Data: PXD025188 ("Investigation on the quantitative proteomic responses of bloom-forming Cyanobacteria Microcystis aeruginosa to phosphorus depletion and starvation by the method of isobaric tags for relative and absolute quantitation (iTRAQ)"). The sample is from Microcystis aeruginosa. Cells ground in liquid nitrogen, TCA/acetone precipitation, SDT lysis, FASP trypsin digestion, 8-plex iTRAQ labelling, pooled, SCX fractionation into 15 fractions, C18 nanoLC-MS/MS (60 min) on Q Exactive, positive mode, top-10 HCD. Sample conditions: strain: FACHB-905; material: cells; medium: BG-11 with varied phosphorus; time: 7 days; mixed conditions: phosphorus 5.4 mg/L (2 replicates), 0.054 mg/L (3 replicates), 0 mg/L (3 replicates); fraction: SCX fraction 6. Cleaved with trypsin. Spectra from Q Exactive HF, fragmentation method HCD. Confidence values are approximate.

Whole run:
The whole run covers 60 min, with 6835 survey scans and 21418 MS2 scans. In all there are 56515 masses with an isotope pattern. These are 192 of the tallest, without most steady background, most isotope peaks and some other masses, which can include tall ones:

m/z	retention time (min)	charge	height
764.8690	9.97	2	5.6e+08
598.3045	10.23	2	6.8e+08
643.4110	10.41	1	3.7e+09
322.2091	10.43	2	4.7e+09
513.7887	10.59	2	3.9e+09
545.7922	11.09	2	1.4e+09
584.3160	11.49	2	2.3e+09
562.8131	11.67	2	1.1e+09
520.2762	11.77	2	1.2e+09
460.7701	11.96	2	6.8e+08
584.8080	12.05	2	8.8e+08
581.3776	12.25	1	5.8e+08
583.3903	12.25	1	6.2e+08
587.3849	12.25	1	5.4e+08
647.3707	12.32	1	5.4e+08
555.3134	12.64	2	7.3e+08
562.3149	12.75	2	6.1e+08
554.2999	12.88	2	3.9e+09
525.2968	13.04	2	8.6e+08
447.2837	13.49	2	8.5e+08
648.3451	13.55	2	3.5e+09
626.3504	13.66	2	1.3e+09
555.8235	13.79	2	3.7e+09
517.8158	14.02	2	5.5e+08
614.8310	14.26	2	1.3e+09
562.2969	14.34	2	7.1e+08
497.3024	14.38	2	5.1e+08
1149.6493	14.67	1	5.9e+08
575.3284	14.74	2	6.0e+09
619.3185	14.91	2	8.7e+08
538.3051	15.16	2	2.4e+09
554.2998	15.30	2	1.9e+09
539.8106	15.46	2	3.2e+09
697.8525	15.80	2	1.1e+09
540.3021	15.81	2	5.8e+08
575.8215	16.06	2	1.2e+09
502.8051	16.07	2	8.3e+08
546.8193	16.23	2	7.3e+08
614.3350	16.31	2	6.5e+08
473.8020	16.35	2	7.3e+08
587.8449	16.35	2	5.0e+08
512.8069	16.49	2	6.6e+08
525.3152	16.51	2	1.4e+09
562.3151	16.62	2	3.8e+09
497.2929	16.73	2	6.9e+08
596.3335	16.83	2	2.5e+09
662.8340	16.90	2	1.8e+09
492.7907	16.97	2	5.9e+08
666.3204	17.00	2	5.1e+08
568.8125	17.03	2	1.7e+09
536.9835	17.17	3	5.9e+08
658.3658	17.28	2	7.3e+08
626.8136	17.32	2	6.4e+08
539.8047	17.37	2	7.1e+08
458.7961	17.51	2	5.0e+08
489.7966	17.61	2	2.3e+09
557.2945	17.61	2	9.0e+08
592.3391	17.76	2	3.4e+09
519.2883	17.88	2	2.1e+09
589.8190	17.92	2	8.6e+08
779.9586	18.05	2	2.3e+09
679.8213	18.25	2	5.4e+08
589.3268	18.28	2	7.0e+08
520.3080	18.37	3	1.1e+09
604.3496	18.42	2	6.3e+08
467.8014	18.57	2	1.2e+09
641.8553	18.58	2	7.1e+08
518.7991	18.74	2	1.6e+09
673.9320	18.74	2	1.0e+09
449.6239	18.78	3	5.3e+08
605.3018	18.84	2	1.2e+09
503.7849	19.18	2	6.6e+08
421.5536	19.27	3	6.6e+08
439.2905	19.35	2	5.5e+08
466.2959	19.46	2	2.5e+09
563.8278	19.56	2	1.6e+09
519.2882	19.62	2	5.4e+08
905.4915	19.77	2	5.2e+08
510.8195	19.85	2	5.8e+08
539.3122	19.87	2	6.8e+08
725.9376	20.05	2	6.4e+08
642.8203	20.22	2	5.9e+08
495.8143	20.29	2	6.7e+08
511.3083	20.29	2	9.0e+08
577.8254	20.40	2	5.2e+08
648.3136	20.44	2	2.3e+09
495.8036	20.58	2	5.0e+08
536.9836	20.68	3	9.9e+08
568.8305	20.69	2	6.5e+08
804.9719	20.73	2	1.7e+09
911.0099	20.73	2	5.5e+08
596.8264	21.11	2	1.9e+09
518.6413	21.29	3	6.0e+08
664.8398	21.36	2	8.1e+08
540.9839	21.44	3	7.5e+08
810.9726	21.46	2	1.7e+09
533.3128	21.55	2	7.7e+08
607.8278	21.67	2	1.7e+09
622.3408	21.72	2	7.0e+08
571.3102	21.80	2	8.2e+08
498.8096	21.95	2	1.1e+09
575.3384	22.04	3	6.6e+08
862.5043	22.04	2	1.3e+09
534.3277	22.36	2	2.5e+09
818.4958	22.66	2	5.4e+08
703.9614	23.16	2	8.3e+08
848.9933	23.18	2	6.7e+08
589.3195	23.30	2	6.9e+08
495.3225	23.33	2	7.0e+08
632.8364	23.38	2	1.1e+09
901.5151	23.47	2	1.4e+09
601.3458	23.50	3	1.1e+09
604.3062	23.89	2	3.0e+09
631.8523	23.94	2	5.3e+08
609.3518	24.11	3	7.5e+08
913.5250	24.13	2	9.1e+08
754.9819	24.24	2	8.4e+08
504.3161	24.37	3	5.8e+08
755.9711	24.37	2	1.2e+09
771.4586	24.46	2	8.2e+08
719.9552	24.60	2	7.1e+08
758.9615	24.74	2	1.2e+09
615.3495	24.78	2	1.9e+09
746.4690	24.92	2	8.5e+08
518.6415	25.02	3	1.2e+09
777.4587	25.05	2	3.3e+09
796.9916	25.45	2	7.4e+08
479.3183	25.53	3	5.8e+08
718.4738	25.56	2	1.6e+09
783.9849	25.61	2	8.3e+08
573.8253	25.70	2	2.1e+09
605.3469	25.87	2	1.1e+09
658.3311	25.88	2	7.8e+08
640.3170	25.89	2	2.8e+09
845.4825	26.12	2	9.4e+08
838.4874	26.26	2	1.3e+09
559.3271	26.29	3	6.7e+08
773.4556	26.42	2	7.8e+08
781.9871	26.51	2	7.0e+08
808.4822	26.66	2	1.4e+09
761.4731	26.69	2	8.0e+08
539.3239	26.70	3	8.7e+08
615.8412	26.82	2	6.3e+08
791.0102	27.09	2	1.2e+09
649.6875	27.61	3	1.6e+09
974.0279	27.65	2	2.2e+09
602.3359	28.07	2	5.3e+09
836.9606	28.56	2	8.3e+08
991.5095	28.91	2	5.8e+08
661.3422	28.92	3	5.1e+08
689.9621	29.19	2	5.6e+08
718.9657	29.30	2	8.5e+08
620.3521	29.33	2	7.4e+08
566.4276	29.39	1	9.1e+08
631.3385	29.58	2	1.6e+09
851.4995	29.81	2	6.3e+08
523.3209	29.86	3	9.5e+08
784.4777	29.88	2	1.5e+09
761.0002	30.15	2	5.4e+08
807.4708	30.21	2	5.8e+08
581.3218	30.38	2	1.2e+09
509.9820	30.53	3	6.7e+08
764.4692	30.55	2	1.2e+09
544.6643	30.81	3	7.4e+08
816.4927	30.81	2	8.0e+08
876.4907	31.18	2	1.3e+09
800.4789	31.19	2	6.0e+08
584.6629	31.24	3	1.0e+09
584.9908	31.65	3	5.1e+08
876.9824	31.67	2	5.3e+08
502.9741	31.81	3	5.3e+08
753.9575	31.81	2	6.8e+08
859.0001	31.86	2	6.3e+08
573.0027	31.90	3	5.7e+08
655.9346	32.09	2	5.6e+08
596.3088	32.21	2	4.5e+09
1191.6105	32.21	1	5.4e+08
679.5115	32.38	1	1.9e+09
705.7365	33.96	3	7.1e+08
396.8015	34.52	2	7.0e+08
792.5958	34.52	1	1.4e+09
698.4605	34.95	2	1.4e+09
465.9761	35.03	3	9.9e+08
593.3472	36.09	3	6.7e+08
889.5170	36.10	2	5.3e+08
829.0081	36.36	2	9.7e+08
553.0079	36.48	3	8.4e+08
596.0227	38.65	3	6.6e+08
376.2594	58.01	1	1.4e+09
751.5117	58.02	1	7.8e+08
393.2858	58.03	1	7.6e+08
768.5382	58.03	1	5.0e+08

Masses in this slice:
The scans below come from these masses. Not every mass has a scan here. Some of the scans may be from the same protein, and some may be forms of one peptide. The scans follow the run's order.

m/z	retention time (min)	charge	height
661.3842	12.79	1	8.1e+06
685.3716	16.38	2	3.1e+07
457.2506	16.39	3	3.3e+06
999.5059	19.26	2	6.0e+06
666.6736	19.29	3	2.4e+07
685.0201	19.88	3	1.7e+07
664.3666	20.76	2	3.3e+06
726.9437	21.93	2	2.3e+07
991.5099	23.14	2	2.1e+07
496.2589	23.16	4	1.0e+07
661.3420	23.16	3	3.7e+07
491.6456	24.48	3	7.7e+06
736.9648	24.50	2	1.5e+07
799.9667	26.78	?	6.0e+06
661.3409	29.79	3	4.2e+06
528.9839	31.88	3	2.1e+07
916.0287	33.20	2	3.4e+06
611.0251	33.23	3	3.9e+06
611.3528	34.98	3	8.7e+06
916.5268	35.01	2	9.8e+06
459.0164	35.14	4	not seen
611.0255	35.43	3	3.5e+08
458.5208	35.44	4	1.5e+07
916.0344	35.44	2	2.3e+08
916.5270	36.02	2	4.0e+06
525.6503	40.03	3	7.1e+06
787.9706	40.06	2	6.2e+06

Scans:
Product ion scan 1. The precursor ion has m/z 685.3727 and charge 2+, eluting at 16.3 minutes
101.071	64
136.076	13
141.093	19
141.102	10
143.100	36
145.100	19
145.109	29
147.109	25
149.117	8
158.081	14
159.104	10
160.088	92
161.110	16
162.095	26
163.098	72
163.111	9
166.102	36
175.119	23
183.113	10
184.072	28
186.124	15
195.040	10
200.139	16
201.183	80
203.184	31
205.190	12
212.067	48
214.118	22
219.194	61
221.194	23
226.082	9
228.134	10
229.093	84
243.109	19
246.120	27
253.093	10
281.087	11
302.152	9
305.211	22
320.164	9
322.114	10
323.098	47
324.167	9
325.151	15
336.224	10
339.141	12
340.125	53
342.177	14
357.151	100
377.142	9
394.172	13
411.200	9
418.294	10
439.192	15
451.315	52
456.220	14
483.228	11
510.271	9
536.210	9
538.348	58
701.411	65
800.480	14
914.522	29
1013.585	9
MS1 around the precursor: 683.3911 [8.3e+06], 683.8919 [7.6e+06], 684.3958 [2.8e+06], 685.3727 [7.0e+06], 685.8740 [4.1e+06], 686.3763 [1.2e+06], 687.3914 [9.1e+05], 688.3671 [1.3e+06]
Peak annotations: y1 at 451.315, y2 at 538.348, y3 at 701.411, y4 at 800.480, y5 at 914.522, y6 at 1013.585, b2 at 229.093, b3 at 357.151, b4 at 456.220, b2-NH3 at 212.067, b3-H2O at 339.141, b3-NH3 at 340.125, b4-NH3 at 439.192, int NQV at 342.177, imm(Q) at 101.071, imm(Y) at 136.076, whole tag at 305.211
Possible peptides:
#1 NNQVNVYSK[iTRAQ8plex]: 99%
From: Uncharacterized protein (MAE_22790, B0JG96)

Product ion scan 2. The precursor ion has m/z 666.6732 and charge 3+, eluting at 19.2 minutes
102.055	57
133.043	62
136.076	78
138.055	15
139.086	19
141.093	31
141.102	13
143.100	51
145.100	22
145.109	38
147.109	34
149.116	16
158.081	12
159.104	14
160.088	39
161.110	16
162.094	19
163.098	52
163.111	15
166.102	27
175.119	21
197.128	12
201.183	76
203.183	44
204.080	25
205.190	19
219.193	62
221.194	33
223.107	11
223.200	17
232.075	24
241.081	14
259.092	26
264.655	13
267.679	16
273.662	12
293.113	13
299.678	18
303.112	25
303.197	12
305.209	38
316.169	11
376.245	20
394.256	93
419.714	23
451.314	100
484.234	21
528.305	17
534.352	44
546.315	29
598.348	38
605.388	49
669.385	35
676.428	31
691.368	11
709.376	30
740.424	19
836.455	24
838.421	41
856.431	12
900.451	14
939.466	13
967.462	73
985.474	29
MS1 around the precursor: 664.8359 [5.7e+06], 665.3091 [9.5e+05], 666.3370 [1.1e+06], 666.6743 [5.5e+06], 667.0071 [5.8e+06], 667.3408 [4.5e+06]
Peak annotations: y1 at 451.314, y2 at 598.348, y2++ at 299.678, y3 at 669.385, y4 at 740.424, y5 at 900.451, b1 at 376.245, b5 at 856.431, b6 at 985.474, y2-CH4SO at 534.352, y2-CH4SO++ at 267.679, y3-CH4SO at 605.388, y4-CH4SO at 676.428, y5-CH4SO at 836.455, b3-H2O at 546.315, b4-H2O at 709.376, b5-H2O at 838.421, b6-H2O at 967.462, int C[Carbamidomethyl]AA at 303.112, imm(E) at 102.055, imm(C(cam)) at 133.043, imm(Y) at 136.076, whole tag at 305.209
Possible peptides:
#1 [iTRAQ8plex]-ATSYEEIC[Carbamidomethyl]AAM[Oxidation]K[iTRAQ8plex]: 99%
From: Glyceraldehyde-3-phosphate dehydrogenase (MAE_34890, B0JMM6)

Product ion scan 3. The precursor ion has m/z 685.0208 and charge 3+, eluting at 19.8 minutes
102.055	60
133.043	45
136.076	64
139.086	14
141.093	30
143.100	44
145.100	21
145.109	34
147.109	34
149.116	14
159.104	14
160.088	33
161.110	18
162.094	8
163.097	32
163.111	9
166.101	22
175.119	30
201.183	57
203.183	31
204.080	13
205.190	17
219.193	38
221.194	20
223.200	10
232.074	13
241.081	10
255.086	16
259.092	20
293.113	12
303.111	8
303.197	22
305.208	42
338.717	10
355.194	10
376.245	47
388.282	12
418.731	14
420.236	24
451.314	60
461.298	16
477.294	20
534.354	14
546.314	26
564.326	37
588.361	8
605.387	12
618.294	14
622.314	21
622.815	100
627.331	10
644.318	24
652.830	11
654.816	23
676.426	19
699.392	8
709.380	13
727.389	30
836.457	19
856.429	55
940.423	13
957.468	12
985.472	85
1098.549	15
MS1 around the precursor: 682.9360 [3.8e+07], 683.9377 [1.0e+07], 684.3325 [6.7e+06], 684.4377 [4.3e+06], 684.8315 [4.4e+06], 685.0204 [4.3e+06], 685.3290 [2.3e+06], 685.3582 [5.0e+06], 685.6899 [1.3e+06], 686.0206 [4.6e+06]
Compared with scan 2, this peptide measures about 55.04 Da heavier. The peaks in common include scan 2's b1, b5 and b6.
Peak annotations: b1 at 376.245, b2 at 477.294, b3 at 564.326, b4 at 727.389, b5 at 856.429, b6 at 985.472, b7 at 1098.549, b3-H2O at 546.314, b4-H2O at 709.380, a4 at 699.392, int C[Carbamidomethyl]AA at 303.111, imm(E) at 102.055, imm(C(cam)) at 133.043, imm(Y) at 136.076, whole tag at 305.208
Possible peptides:
#1 [iTRAQ8plex]-ATSYEEIC[Carbamidomethyl]AAMK[iTRAQ8plex]A: 99%
From: Glyceraldehyde-3-phosphate dehydrogenase (MAE_34890, B0JMM6)

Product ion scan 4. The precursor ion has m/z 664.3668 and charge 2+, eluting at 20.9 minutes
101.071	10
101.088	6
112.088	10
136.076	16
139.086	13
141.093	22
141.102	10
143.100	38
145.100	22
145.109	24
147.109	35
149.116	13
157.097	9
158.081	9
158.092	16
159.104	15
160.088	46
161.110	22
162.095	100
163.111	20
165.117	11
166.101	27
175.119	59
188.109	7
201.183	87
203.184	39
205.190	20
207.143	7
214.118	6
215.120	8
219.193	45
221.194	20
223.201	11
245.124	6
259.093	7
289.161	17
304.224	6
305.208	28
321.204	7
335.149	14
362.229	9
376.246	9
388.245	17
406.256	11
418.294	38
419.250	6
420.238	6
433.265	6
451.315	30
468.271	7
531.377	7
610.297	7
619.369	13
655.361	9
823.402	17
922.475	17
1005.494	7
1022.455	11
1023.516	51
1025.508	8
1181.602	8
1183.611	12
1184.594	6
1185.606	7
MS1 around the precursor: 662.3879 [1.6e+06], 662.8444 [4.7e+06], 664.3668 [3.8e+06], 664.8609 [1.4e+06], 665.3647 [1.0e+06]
Peak annotations: y1 at 175.119, y5 at 610.297, y7 at 823.402, y8 at 922.475, b1 at 406.256, b3 at 619.369, y1-NH3 at 158.092, y2-NH3 at 245.124, parent-H2O++ at 655.361, imm(R-NH3) at 112.088
Possible peptides:
#1 [iTRAQ8plex]-TVNVSNFSR: 80%
From: Uncharacterized protein (MAE_22790, B0JG96), if the peptide is right

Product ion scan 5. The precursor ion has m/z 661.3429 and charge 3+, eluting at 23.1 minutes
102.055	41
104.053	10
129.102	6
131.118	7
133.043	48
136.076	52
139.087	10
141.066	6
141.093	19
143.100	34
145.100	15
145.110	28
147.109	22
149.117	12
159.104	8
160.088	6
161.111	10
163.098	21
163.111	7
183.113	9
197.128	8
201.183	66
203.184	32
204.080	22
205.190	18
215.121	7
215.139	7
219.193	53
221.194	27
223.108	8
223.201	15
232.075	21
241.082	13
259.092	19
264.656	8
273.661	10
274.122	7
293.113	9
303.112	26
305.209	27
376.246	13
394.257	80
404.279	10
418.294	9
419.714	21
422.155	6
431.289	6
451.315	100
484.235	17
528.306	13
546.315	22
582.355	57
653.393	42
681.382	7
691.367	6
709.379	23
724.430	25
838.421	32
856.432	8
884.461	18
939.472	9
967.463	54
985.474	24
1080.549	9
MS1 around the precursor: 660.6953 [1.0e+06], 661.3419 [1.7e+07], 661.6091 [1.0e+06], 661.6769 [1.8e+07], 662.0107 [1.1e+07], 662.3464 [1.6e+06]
Compared with scan 2, the neutral mass is about 15.99 Da lighter. Shared peaks include that scan's b1, b5, b6 and y1. Moved by the same mass: scan 2's y2 to 582.355, y3 to 653.393, y4 to 724.430, y5 to 884.461.
Peak annotations: y1 at 451.315, y2 at 582.355, y3 at 653.393, y4 at 724.430, y5 at 884.461, b1 at 376.246, b5 at 856.432, b6 at 985.474, b3-H2O at 546.315, b4-H2O at 709.379, b5-H2O at 838.421, b6-H2O at 967.463, b7-H2O at 1080.549, int AAM at 274.122, int C[Carbamidomethyl]AA at 303.112, int YEE at 422.155, imm(E) at 102.055, imm(M) at 104.053, imm(C(cam)) at 133.043, imm(Y) at 136.076, whole tag at 305.209
Possible peptides:
#1 [iTRAQ8plex]-ATSYEEIC[Carbamidomethyl]AAMK[iTRAQ8plex]: 99%
From: Glyceraldehyde-3-phosphate dehydrogenase (MAE_34890, B0JMM6)

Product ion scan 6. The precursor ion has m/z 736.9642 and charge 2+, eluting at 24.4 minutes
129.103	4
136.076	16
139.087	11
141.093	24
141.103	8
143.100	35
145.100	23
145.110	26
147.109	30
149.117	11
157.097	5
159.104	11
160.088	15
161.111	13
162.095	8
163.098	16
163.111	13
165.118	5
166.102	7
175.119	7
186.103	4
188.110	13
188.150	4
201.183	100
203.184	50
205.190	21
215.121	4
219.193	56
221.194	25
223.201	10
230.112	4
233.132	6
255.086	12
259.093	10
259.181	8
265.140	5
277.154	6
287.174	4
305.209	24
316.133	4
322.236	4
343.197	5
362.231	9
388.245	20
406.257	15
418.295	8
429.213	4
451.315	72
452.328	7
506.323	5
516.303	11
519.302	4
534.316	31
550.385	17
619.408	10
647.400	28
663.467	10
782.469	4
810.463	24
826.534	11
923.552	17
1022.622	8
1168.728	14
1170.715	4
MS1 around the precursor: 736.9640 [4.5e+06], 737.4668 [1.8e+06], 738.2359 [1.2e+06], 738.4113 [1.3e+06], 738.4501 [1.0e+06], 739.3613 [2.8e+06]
Peak annotations: y1 at 451.315, y2 at 550.385, y3 at 663.467, y4 at 826.534, b1 at 406.257, b2 at 534.316, b3 at 647.400, b4 at 810.463, b5 at 923.552, b6 at 1022.622, b2-H2O at 516.303, a2 at 506.323, a3 at 619.408, a4 at 782.469, imm(Y) at 136.076, whole tag at 305.209
Possible peptides:
#1 [iTRAQ8plex]-TQIYLVK[iTRAQ8plex]: 99%
From: Uncharacterized protein (MAE_22790, B0JG96)

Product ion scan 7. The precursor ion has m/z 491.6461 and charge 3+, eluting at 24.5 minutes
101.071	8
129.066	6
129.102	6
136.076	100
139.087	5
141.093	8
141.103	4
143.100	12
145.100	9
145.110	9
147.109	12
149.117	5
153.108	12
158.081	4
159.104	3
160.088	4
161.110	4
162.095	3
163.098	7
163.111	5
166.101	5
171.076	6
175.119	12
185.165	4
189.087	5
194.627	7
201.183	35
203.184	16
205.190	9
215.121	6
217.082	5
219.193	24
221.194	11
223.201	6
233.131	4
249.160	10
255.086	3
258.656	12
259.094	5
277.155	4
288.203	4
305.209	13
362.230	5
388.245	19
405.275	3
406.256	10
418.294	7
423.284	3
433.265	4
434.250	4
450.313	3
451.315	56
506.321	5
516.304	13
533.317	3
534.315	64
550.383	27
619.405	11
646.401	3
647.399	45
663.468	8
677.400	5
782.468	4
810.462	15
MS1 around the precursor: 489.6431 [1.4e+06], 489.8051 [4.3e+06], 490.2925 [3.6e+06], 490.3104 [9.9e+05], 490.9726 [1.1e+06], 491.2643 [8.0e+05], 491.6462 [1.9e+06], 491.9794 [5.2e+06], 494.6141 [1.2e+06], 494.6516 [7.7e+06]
Same neutral mass as scan 6, at another charge and at about the same time. The peaks in common include scan 6's b1, b2, b3, b4, y1, y2 and y3.
Peak annotations: y1 at 451.315, y2 at 550.383, y3 at 663.468, b1 at 406.256, b2 at 534.315, b3 at 647.399, b4 at 810.462, b2-H2O at 516.304, a2 at 506.321, a3 at 619.405, a4 at 782.468, int IY-CO at 249.160, int IY at 277.155, imm(Q) at 101.071, imm(Y) at 136.076, whole tag at 305.209
Possible peptides:
#1 [iTRAQ8plex]-TQIYLVK[iTRAQ8plex]: 99%
From: Uncharacterized protein (MAE_22790, B0JG96)

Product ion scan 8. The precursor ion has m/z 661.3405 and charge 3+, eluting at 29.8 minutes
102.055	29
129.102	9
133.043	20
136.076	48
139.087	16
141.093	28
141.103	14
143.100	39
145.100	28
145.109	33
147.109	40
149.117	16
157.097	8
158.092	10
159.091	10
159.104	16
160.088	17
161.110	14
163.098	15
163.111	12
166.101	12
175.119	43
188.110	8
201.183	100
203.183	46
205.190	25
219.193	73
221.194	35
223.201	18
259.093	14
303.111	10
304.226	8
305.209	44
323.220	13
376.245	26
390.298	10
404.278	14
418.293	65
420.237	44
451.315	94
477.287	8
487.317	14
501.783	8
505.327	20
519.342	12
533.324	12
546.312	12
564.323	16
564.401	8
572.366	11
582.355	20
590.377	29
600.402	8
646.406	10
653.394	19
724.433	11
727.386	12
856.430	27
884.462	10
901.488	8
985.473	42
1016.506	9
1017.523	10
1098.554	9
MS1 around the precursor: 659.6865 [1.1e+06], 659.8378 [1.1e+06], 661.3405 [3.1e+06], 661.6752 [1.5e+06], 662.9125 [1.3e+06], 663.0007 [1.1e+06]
Same precursor as scan 5, but 7 min later. Recurring here: that scan's b1, b5, b6, y1, y2, y3, y4 and y5.
Peak annotations: y1 at 451.315, y2 at 582.355, y3 at 653.394, y4 at 724.433, y5 at 884.462, b1 at 376.245, b2 at 477.287, b3 at 564.323, b4 at 727.386, b5 at 856.430, b6 at 985.473, b7 at 1098.554, b3-H2O at 546.312, int C[Carbamidomethyl]AA at 303.111, imm(E) at 102.055, imm(C(cam)) at 133.043, imm(Y) at 136.076, whole tag at 305.209
Possible peptides:
#1 [iTRAQ8plex]-ATSYEEIC[Carbamidomethyl]AAMK[iTRAQ8plex]: 99%
From: Glyceraldehyde-3-phosphate dehydrogenase (MAE_34890, B0JMM6)

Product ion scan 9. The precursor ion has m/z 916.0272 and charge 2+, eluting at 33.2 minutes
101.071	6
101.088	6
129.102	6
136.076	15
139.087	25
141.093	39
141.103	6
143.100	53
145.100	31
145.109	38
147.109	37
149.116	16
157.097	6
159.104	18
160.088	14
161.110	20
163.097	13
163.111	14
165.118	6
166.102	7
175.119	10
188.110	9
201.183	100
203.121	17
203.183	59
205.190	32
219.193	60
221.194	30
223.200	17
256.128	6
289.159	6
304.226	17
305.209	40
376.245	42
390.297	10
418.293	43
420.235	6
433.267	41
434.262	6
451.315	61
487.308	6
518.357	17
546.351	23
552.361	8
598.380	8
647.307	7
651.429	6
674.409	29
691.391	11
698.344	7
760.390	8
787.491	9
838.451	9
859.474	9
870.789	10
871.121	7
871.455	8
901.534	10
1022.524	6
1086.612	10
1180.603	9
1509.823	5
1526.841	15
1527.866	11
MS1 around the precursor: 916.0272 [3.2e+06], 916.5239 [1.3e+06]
Peak annotations: y1 at 451.315, y2 at 598.380, b1 at 376.245, b2 at 433.267, b3 at 546.351, b4 at 674.409, b5 at 787.491, b6 at 901.534, b8 at 1086.612, y9-NH3++ at 691.391, a3 at 518.357, imm(Q) at 101.071, whole tag at 305.209
Possible peptides:
#1 [iTRAQ8plex]-AGIQLNANFFK[iTRAQ8plex]: 90%
From: Glyceraldehyde-3-phosphate dehydrogenase (MAE_34890, B0JMM6)

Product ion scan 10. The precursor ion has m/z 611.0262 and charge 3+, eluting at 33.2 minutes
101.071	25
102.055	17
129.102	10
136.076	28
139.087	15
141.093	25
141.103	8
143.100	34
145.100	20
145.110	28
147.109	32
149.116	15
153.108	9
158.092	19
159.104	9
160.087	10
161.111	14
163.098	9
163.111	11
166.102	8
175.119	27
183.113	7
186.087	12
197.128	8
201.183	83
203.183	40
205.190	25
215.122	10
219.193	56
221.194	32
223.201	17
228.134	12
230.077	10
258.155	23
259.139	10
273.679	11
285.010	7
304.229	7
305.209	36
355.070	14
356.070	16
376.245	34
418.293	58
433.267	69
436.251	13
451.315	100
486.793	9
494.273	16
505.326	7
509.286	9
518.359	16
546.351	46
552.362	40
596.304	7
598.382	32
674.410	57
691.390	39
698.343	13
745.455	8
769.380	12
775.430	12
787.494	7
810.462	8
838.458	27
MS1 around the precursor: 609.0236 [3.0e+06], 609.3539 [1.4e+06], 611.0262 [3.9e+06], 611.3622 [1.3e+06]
Same neutral mass as scan 9, at another charge and at about the same time. The peaks in common include scan 9's b1, b2, b3, b4, b5, y1 and y2.
Peak annotations: y1 at 451.315, y2 at 598.382, y3 at 745.455, b1 at 376.245, b2 at 433.267, b3 at 546.351, b4 at 674.410, b5 at 787.494, y9-NH3++ at 691.390, a3 at 518.359, imm(Q) at 101.071, whole tag at 305.209
Possible peptides:
#1 [iTRAQ8plex]-AGIQLNANFFK[iTRAQ8plex]: 99%
From: Glyceraldehyde-3-phosphate dehydrogenase (MAE_34890, B0JMM6)

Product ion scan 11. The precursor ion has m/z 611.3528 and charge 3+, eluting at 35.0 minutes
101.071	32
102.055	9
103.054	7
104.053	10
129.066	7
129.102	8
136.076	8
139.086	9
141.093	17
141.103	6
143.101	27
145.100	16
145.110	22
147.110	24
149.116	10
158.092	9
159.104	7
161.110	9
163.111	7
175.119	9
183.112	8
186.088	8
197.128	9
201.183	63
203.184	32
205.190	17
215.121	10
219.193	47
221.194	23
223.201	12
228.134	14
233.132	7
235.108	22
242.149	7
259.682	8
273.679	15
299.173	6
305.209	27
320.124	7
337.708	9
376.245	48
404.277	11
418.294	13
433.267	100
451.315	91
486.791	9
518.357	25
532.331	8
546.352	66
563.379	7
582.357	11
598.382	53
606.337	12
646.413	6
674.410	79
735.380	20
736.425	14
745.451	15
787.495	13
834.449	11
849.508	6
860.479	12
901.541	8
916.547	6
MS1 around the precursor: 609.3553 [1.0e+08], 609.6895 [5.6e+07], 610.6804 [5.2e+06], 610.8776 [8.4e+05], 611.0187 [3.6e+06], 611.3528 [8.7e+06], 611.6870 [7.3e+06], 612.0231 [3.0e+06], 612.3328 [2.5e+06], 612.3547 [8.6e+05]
Relative to scan 10, the neutral mass is about 0.98 Da heavier. The peaks in common include scan 10's b1, b2, b3, b4, b5, y1, y2 and y3.
Peak annotations: y1 at 451.315, y2 at 598.382, y3 at 745.451, y4 at 860.479, b1 at 376.245, b2 at 433.267, b3 at 546.352, b4 at 674.410, b5 at 787.495, b6 at 901.541, a3 at 518.357, a4 at 646.413, int NA-CO at 158.092, int NA at 186.088, int LN at 228.134, int IQ at 242.149, imm(Q) at 101.071, whole tag at 305.209
Possible peptides:
#1 [iTRAQ8plex]-AGIQLNAN[Deamidated]FFK[iTRAQ8plex]: 98%
From: Glyceraldehyde-3-phosphate dehydrogenase (MAE_34890, B0JMM6)

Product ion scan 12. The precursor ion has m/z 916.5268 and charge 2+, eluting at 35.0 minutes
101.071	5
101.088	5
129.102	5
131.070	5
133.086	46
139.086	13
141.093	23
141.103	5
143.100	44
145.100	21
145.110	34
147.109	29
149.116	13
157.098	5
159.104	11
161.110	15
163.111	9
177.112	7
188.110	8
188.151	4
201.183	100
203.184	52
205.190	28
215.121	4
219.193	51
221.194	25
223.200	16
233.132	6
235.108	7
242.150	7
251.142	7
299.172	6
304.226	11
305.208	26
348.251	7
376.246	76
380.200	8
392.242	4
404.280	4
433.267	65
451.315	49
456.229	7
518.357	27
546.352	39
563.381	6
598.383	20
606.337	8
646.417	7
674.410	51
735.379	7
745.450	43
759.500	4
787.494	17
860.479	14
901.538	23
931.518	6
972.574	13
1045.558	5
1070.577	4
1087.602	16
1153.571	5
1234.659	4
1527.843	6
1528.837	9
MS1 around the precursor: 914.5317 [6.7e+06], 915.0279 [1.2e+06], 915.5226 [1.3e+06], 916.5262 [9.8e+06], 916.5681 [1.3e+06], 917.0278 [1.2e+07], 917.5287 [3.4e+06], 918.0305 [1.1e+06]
Same neutral mass as scan 11, at another charge and at about the same time. Recurring here: that scan's b3, b4, b5, b6, y1, y2, y3 and y4.
Peak annotations: y1 at 451.315, y2 at 598.383, y3 at 745.450, y4 at 860.479, y5 at 931.518, y6 at 1045.558, b1 at 376.246, b2 at 433.267, b3 at 546.352, b4 at 674.410, b5 at 787.494, b6 at 901.538, b7 at 972.574, b8 at 1087.602, b9 at 1234.659, b8-NH3 at 1070.577, a1 at 348.251, a3 at 518.357, a4 at 646.417, a5 at 759.500, int GIQ at 299.172, imm(Q) at 101.071, whole tag at 305.208
Possible peptides:
#1 [iTRAQ8plex]-AGIQLNAN[Deamidated]FFK[iTRAQ8plex]: 99%
From: Glyceraldehyde-3-phosphate dehydrogenase (MAE_34890, B0JMM6)

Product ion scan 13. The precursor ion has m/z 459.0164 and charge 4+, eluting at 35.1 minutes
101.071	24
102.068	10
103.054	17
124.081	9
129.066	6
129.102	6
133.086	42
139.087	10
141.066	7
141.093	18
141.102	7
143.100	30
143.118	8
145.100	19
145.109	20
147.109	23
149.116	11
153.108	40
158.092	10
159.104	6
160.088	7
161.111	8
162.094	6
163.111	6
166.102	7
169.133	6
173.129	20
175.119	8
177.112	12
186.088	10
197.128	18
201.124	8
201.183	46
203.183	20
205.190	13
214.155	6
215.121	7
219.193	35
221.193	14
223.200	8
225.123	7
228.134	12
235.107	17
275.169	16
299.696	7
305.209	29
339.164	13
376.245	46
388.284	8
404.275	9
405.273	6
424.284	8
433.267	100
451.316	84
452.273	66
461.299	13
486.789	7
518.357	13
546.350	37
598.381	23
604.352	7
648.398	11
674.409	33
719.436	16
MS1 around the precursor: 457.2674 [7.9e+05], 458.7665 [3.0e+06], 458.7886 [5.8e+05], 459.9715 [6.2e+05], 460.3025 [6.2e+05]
Peak annotations: y1 at 451.316, y2 at 598.381, y2++ at 299.696, b1 at 376.245, b2 at 433.267, b3 at 546.350, b4 at 674.409, a2 at 405.273, a3 at 518.357, imm(Q) at 101.071, whole tag at 305.209
Possible peptides:
#1 [iTRAQ8plex]-AGIQLNAN[Deamidated]FFK[iTRAQ8plex] isolated at M+1: 65%
#2 [iTRAQ8plex]-AGIQLN[Deamidated]ANFFK[iTRAQ8plex] isolated at M+1: 20%
From: Glyceraldehyde-3-phosphate dehydrogenase (MAE_34890, B0JMM6)

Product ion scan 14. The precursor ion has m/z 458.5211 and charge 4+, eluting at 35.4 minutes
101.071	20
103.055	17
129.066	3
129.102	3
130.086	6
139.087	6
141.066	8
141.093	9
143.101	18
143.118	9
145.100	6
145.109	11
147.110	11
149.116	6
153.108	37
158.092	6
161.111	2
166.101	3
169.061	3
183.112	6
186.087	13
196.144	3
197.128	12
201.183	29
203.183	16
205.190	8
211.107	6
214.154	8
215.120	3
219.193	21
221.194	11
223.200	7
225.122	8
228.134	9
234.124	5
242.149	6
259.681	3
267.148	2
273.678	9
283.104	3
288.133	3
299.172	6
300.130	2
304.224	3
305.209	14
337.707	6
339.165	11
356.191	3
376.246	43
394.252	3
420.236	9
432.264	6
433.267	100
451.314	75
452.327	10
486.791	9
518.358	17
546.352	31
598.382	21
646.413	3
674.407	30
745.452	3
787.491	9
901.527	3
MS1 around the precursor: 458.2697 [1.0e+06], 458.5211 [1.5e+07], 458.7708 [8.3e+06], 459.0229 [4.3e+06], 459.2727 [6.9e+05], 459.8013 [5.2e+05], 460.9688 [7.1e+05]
Same neutral mass as scan 10, in a different charge state, but 2 min later. The peaks in common include scan 10's b1, b2, b3, b4, b5, y1, y2 and y3.
Peak annotations: y1 at 451.314, y2 at 598.382, y3 at 745.452, b1 at 376.246, b2 at 433.267, b3 at 546.352, b4 at 674.407, b5 at 787.491, b6 at 901.527, a3 at 518.358, a4 at 646.413, int NA-CO at 158.092, int NA at 186.087, int IQ-CO at 214.154, int LN at 228.134, int IQ at 242.149, int QLN at 356.191, imm(Q) at 101.071, whole tag at 305.209
Possible peptides:
#1 [iTRAQ8plex]-AGIQLNANFFK[iTRAQ8plex]: 99%
From: Glyceraldehyde-3-phosphate dehydrogenase (MAE_34890, B0JMM6)

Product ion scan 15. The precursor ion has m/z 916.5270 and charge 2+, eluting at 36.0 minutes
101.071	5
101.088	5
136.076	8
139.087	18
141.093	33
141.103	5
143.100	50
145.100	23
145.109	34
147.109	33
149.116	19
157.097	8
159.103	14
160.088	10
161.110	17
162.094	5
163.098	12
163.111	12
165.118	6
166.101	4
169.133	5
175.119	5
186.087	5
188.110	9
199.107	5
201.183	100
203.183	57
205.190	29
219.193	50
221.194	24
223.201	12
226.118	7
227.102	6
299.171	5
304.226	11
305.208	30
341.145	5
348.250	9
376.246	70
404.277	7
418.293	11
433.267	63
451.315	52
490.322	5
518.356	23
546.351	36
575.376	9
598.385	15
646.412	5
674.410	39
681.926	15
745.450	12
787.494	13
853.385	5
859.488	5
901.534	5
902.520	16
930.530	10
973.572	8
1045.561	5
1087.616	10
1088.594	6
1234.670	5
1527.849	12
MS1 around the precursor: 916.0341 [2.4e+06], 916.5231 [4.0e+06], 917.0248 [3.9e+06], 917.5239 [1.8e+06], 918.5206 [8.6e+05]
Same precursor as scan 12. A modification may sit on another residue here, which would move the fragments between the two sites. Recurring here: that scan's b4, b5, b8, b9, y1, y2, y3 and y6.
Peak annotations: y1 at 451.315, y2 at 598.385, y3 at 745.450, y4 at 859.488, y5 at 930.530, y6 at 1045.561, b1 at 376.246, b2 at 433.267, b3 at 546.351, b4 at 674.410, b5 at 787.494, b6 at 902.520, b7 at 973.572, b8 at 1087.616, b9 at 1234.670, a1 at 348.250, a3 at 518.356, a4 at 646.412, int GIQ at 299.171, imm(Q) at 101.071
Possible peptides:
#1 [iTRAQ8plex]-AGIQLN[Deamidated]ANFFK[iTRAQ8plex]: 99%
From: Glyceraldehyde-3-phosphate dehydrogenase (MAE_34890, B0JMM6)

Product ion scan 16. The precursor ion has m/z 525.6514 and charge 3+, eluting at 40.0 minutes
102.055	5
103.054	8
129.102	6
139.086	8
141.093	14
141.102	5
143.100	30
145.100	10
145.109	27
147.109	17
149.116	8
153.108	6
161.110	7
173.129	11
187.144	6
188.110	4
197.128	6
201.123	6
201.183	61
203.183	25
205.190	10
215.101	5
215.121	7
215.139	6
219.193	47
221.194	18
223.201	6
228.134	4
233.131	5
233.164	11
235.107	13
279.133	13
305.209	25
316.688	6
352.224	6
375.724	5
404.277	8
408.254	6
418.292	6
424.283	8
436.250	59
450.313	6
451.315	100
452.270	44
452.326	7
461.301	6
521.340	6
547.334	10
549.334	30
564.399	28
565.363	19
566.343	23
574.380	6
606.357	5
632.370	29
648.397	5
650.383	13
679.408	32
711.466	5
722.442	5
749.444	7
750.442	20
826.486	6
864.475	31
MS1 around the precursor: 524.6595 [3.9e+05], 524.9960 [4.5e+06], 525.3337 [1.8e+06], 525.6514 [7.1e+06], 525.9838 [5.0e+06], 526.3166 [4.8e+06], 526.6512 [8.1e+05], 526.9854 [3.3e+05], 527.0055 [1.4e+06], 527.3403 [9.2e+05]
Peak annotations: y1 at 451.315, y2 at 564.399, y3 at 711.466, y4 at 826.486, b1 at 436.250, b2 at 549.334, b3 at 650.383, b4 at 749.444, b5 at 864.475, b3-H2O at 632.370, a1 at 408.254, a2 at 521.340, whole tag at 305.209
Possible peptides:
#1 [iTRAQ8plex]-MLTVDFLK[iTRAQ8plex]: 99%
From: Uncharacterized protein (MAE_52610, B0JY45)

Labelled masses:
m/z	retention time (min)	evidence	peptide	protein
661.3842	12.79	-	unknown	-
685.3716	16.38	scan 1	NNQVNVYSK[iTRAQ8plex]	Uncharacterized protein (B0JG96)
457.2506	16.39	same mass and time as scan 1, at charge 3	NNQVNVYSK[iTRAQ8plex]	Uncharacterized protein (B0JG96)
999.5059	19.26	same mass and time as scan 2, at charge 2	[iTRAQ8plex]-ATSYEEIC[Carbamidomethyl]AAM[Oxidation]K[iTRAQ8plex]	Glyceraldehyde-3-phosphate dehydrogenase (B0JMM6)
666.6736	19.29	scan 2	[iTRAQ8plex]-ATSYEEIC[Carbamidomethyl]AAM[Oxidation]K[iTRAQ8plex]	Glyceraldehyde-3-phosphate dehydrogenase (B0JMM6)
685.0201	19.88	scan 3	[iTRAQ8plex]-ATSYEEIC[Carbamidomethyl]AAMK[iTRAQ8plex]A	Glyceraldehyde-3-phosphate dehydrogenase (B0JMM6)
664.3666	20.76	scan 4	[iTRAQ8plex]-TVNVSNFSR (uncertain)	Uncharacterized protein (B0JG96), if the peptide is right
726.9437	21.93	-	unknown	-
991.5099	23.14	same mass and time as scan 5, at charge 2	[iTRAQ8plex]-ATSYEEIC[Carbamidomethyl]AAMK[iTRAQ8plex]	Glyceraldehyde-3-phosphate dehydrogenase (B0JMM6)
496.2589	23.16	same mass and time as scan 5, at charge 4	[iTRAQ8plex]-ATSYEEIC[Carbamidomethyl]AAMK[iTRAQ8plex]	Glyceraldehyde-3-phosphate dehydrogenase (B0JMM6)
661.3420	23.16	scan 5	[iTRAQ8plex]-ATSYEEIC[Carbamidomethyl]AAMK[iTRAQ8plex]	Glyceraldehyde-3-phosphate dehydrogenase (B0JMM6)
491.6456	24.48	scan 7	[iTRAQ8plex]-TQIYLVK[iTRAQ8plex]	Uncharacterized protein (B0JG96)
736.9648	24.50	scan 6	[iTRAQ8plex]-TQIYLVK[iTRAQ8plex]	Uncharacterized protein (B0JG96)
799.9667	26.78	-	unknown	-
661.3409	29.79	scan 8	[iTRAQ8plex]-ATSYEEIC[Carbamidomethyl]AAMK[iTRAQ8plex]	Glyceraldehyde-3-phosphate dehydrogenase (B0JMM6)
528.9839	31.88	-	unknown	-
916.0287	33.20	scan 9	[iTRAQ8plex]-AGIQLNANFFK[iTRAQ8plex]	Glyceraldehyde-3-phosphate dehydrogenase (B0JMM6)
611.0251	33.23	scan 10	[iTRAQ8plex]-AGIQLNANFFK[iTRAQ8plex]	Glyceraldehyde-3-phosphate dehydrogenase (B0JMM6)
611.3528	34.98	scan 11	[iTRAQ8plex]-AGIQLNAN[Deamidated]FFK[iTRAQ8plex]	Glyceraldehyde-3-phosphate dehydrogenase (B0JMM6)
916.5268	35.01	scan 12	[iTRAQ8plex]-AGIQLNAN[Deamidated]FFK[iTRAQ8plex]	Glyceraldehyde-3-phosphate dehydrogenase (B0JMM6)
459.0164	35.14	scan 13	[iTRAQ8plex]-AGIQLNAN[Deamidated]FFK[iTRAQ8plex] isolated at M+1 (uncertain)	Glyceraldehyde-3-phosphate dehydrogenase (B0JMM6)
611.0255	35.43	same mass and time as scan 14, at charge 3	[iTRAQ8plex]-AGIQLNANFFK[iTRAQ8plex]	Glyceraldehyde-3-phosphate dehydrogenase (B0JMM6)
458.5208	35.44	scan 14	[iTRAQ8plex]-AGIQLNANFFK[iTRAQ8plex]	Glyceraldehyde-3-phosphate dehydrogenase (B0JMM6)
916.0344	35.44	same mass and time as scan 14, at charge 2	[iTRAQ8plex]-AGIQLNANFFK[iTRAQ8plex]	Glyceraldehyde-3-phosphate dehydrogenase (B0JMM6)
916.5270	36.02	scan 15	[iTRAQ8plex]-AGIQLN[Deamidated]ANFFK[iTRAQ8plex]	Glyceraldehyde-3-phosphate dehydrogenase (B0JMM6)
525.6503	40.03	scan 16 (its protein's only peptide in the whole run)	[iTRAQ8plex]-MLTVDFLK[iTRAQ8plex]	Uncharacterized protein (B0JY45) (rests on one peptide)
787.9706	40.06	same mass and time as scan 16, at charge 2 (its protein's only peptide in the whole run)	[iTRAQ8plex]-MLTVDFLK[iTRAQ8plex]	Uncharacterized protein (B0JY45) (rests on one peptide)

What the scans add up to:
- Scans 1, 6 and 7: 2 peptides of Uncharacterized protein (MAE_22790, B0JG96). These scans cover residues 79-87 and 285-291 of its 608 residues. Scan 4 may belong here too.
- Scans 2, 3, 5, 8, 9, 10, 11, 12, 13, 14 and 15: 3 peptides of Glyceraldehyde-3-phosphate dehydrogenase (MAE_34890, B0JMM6). These scans cover residues 255-267 and 302-312 of its 344 residues.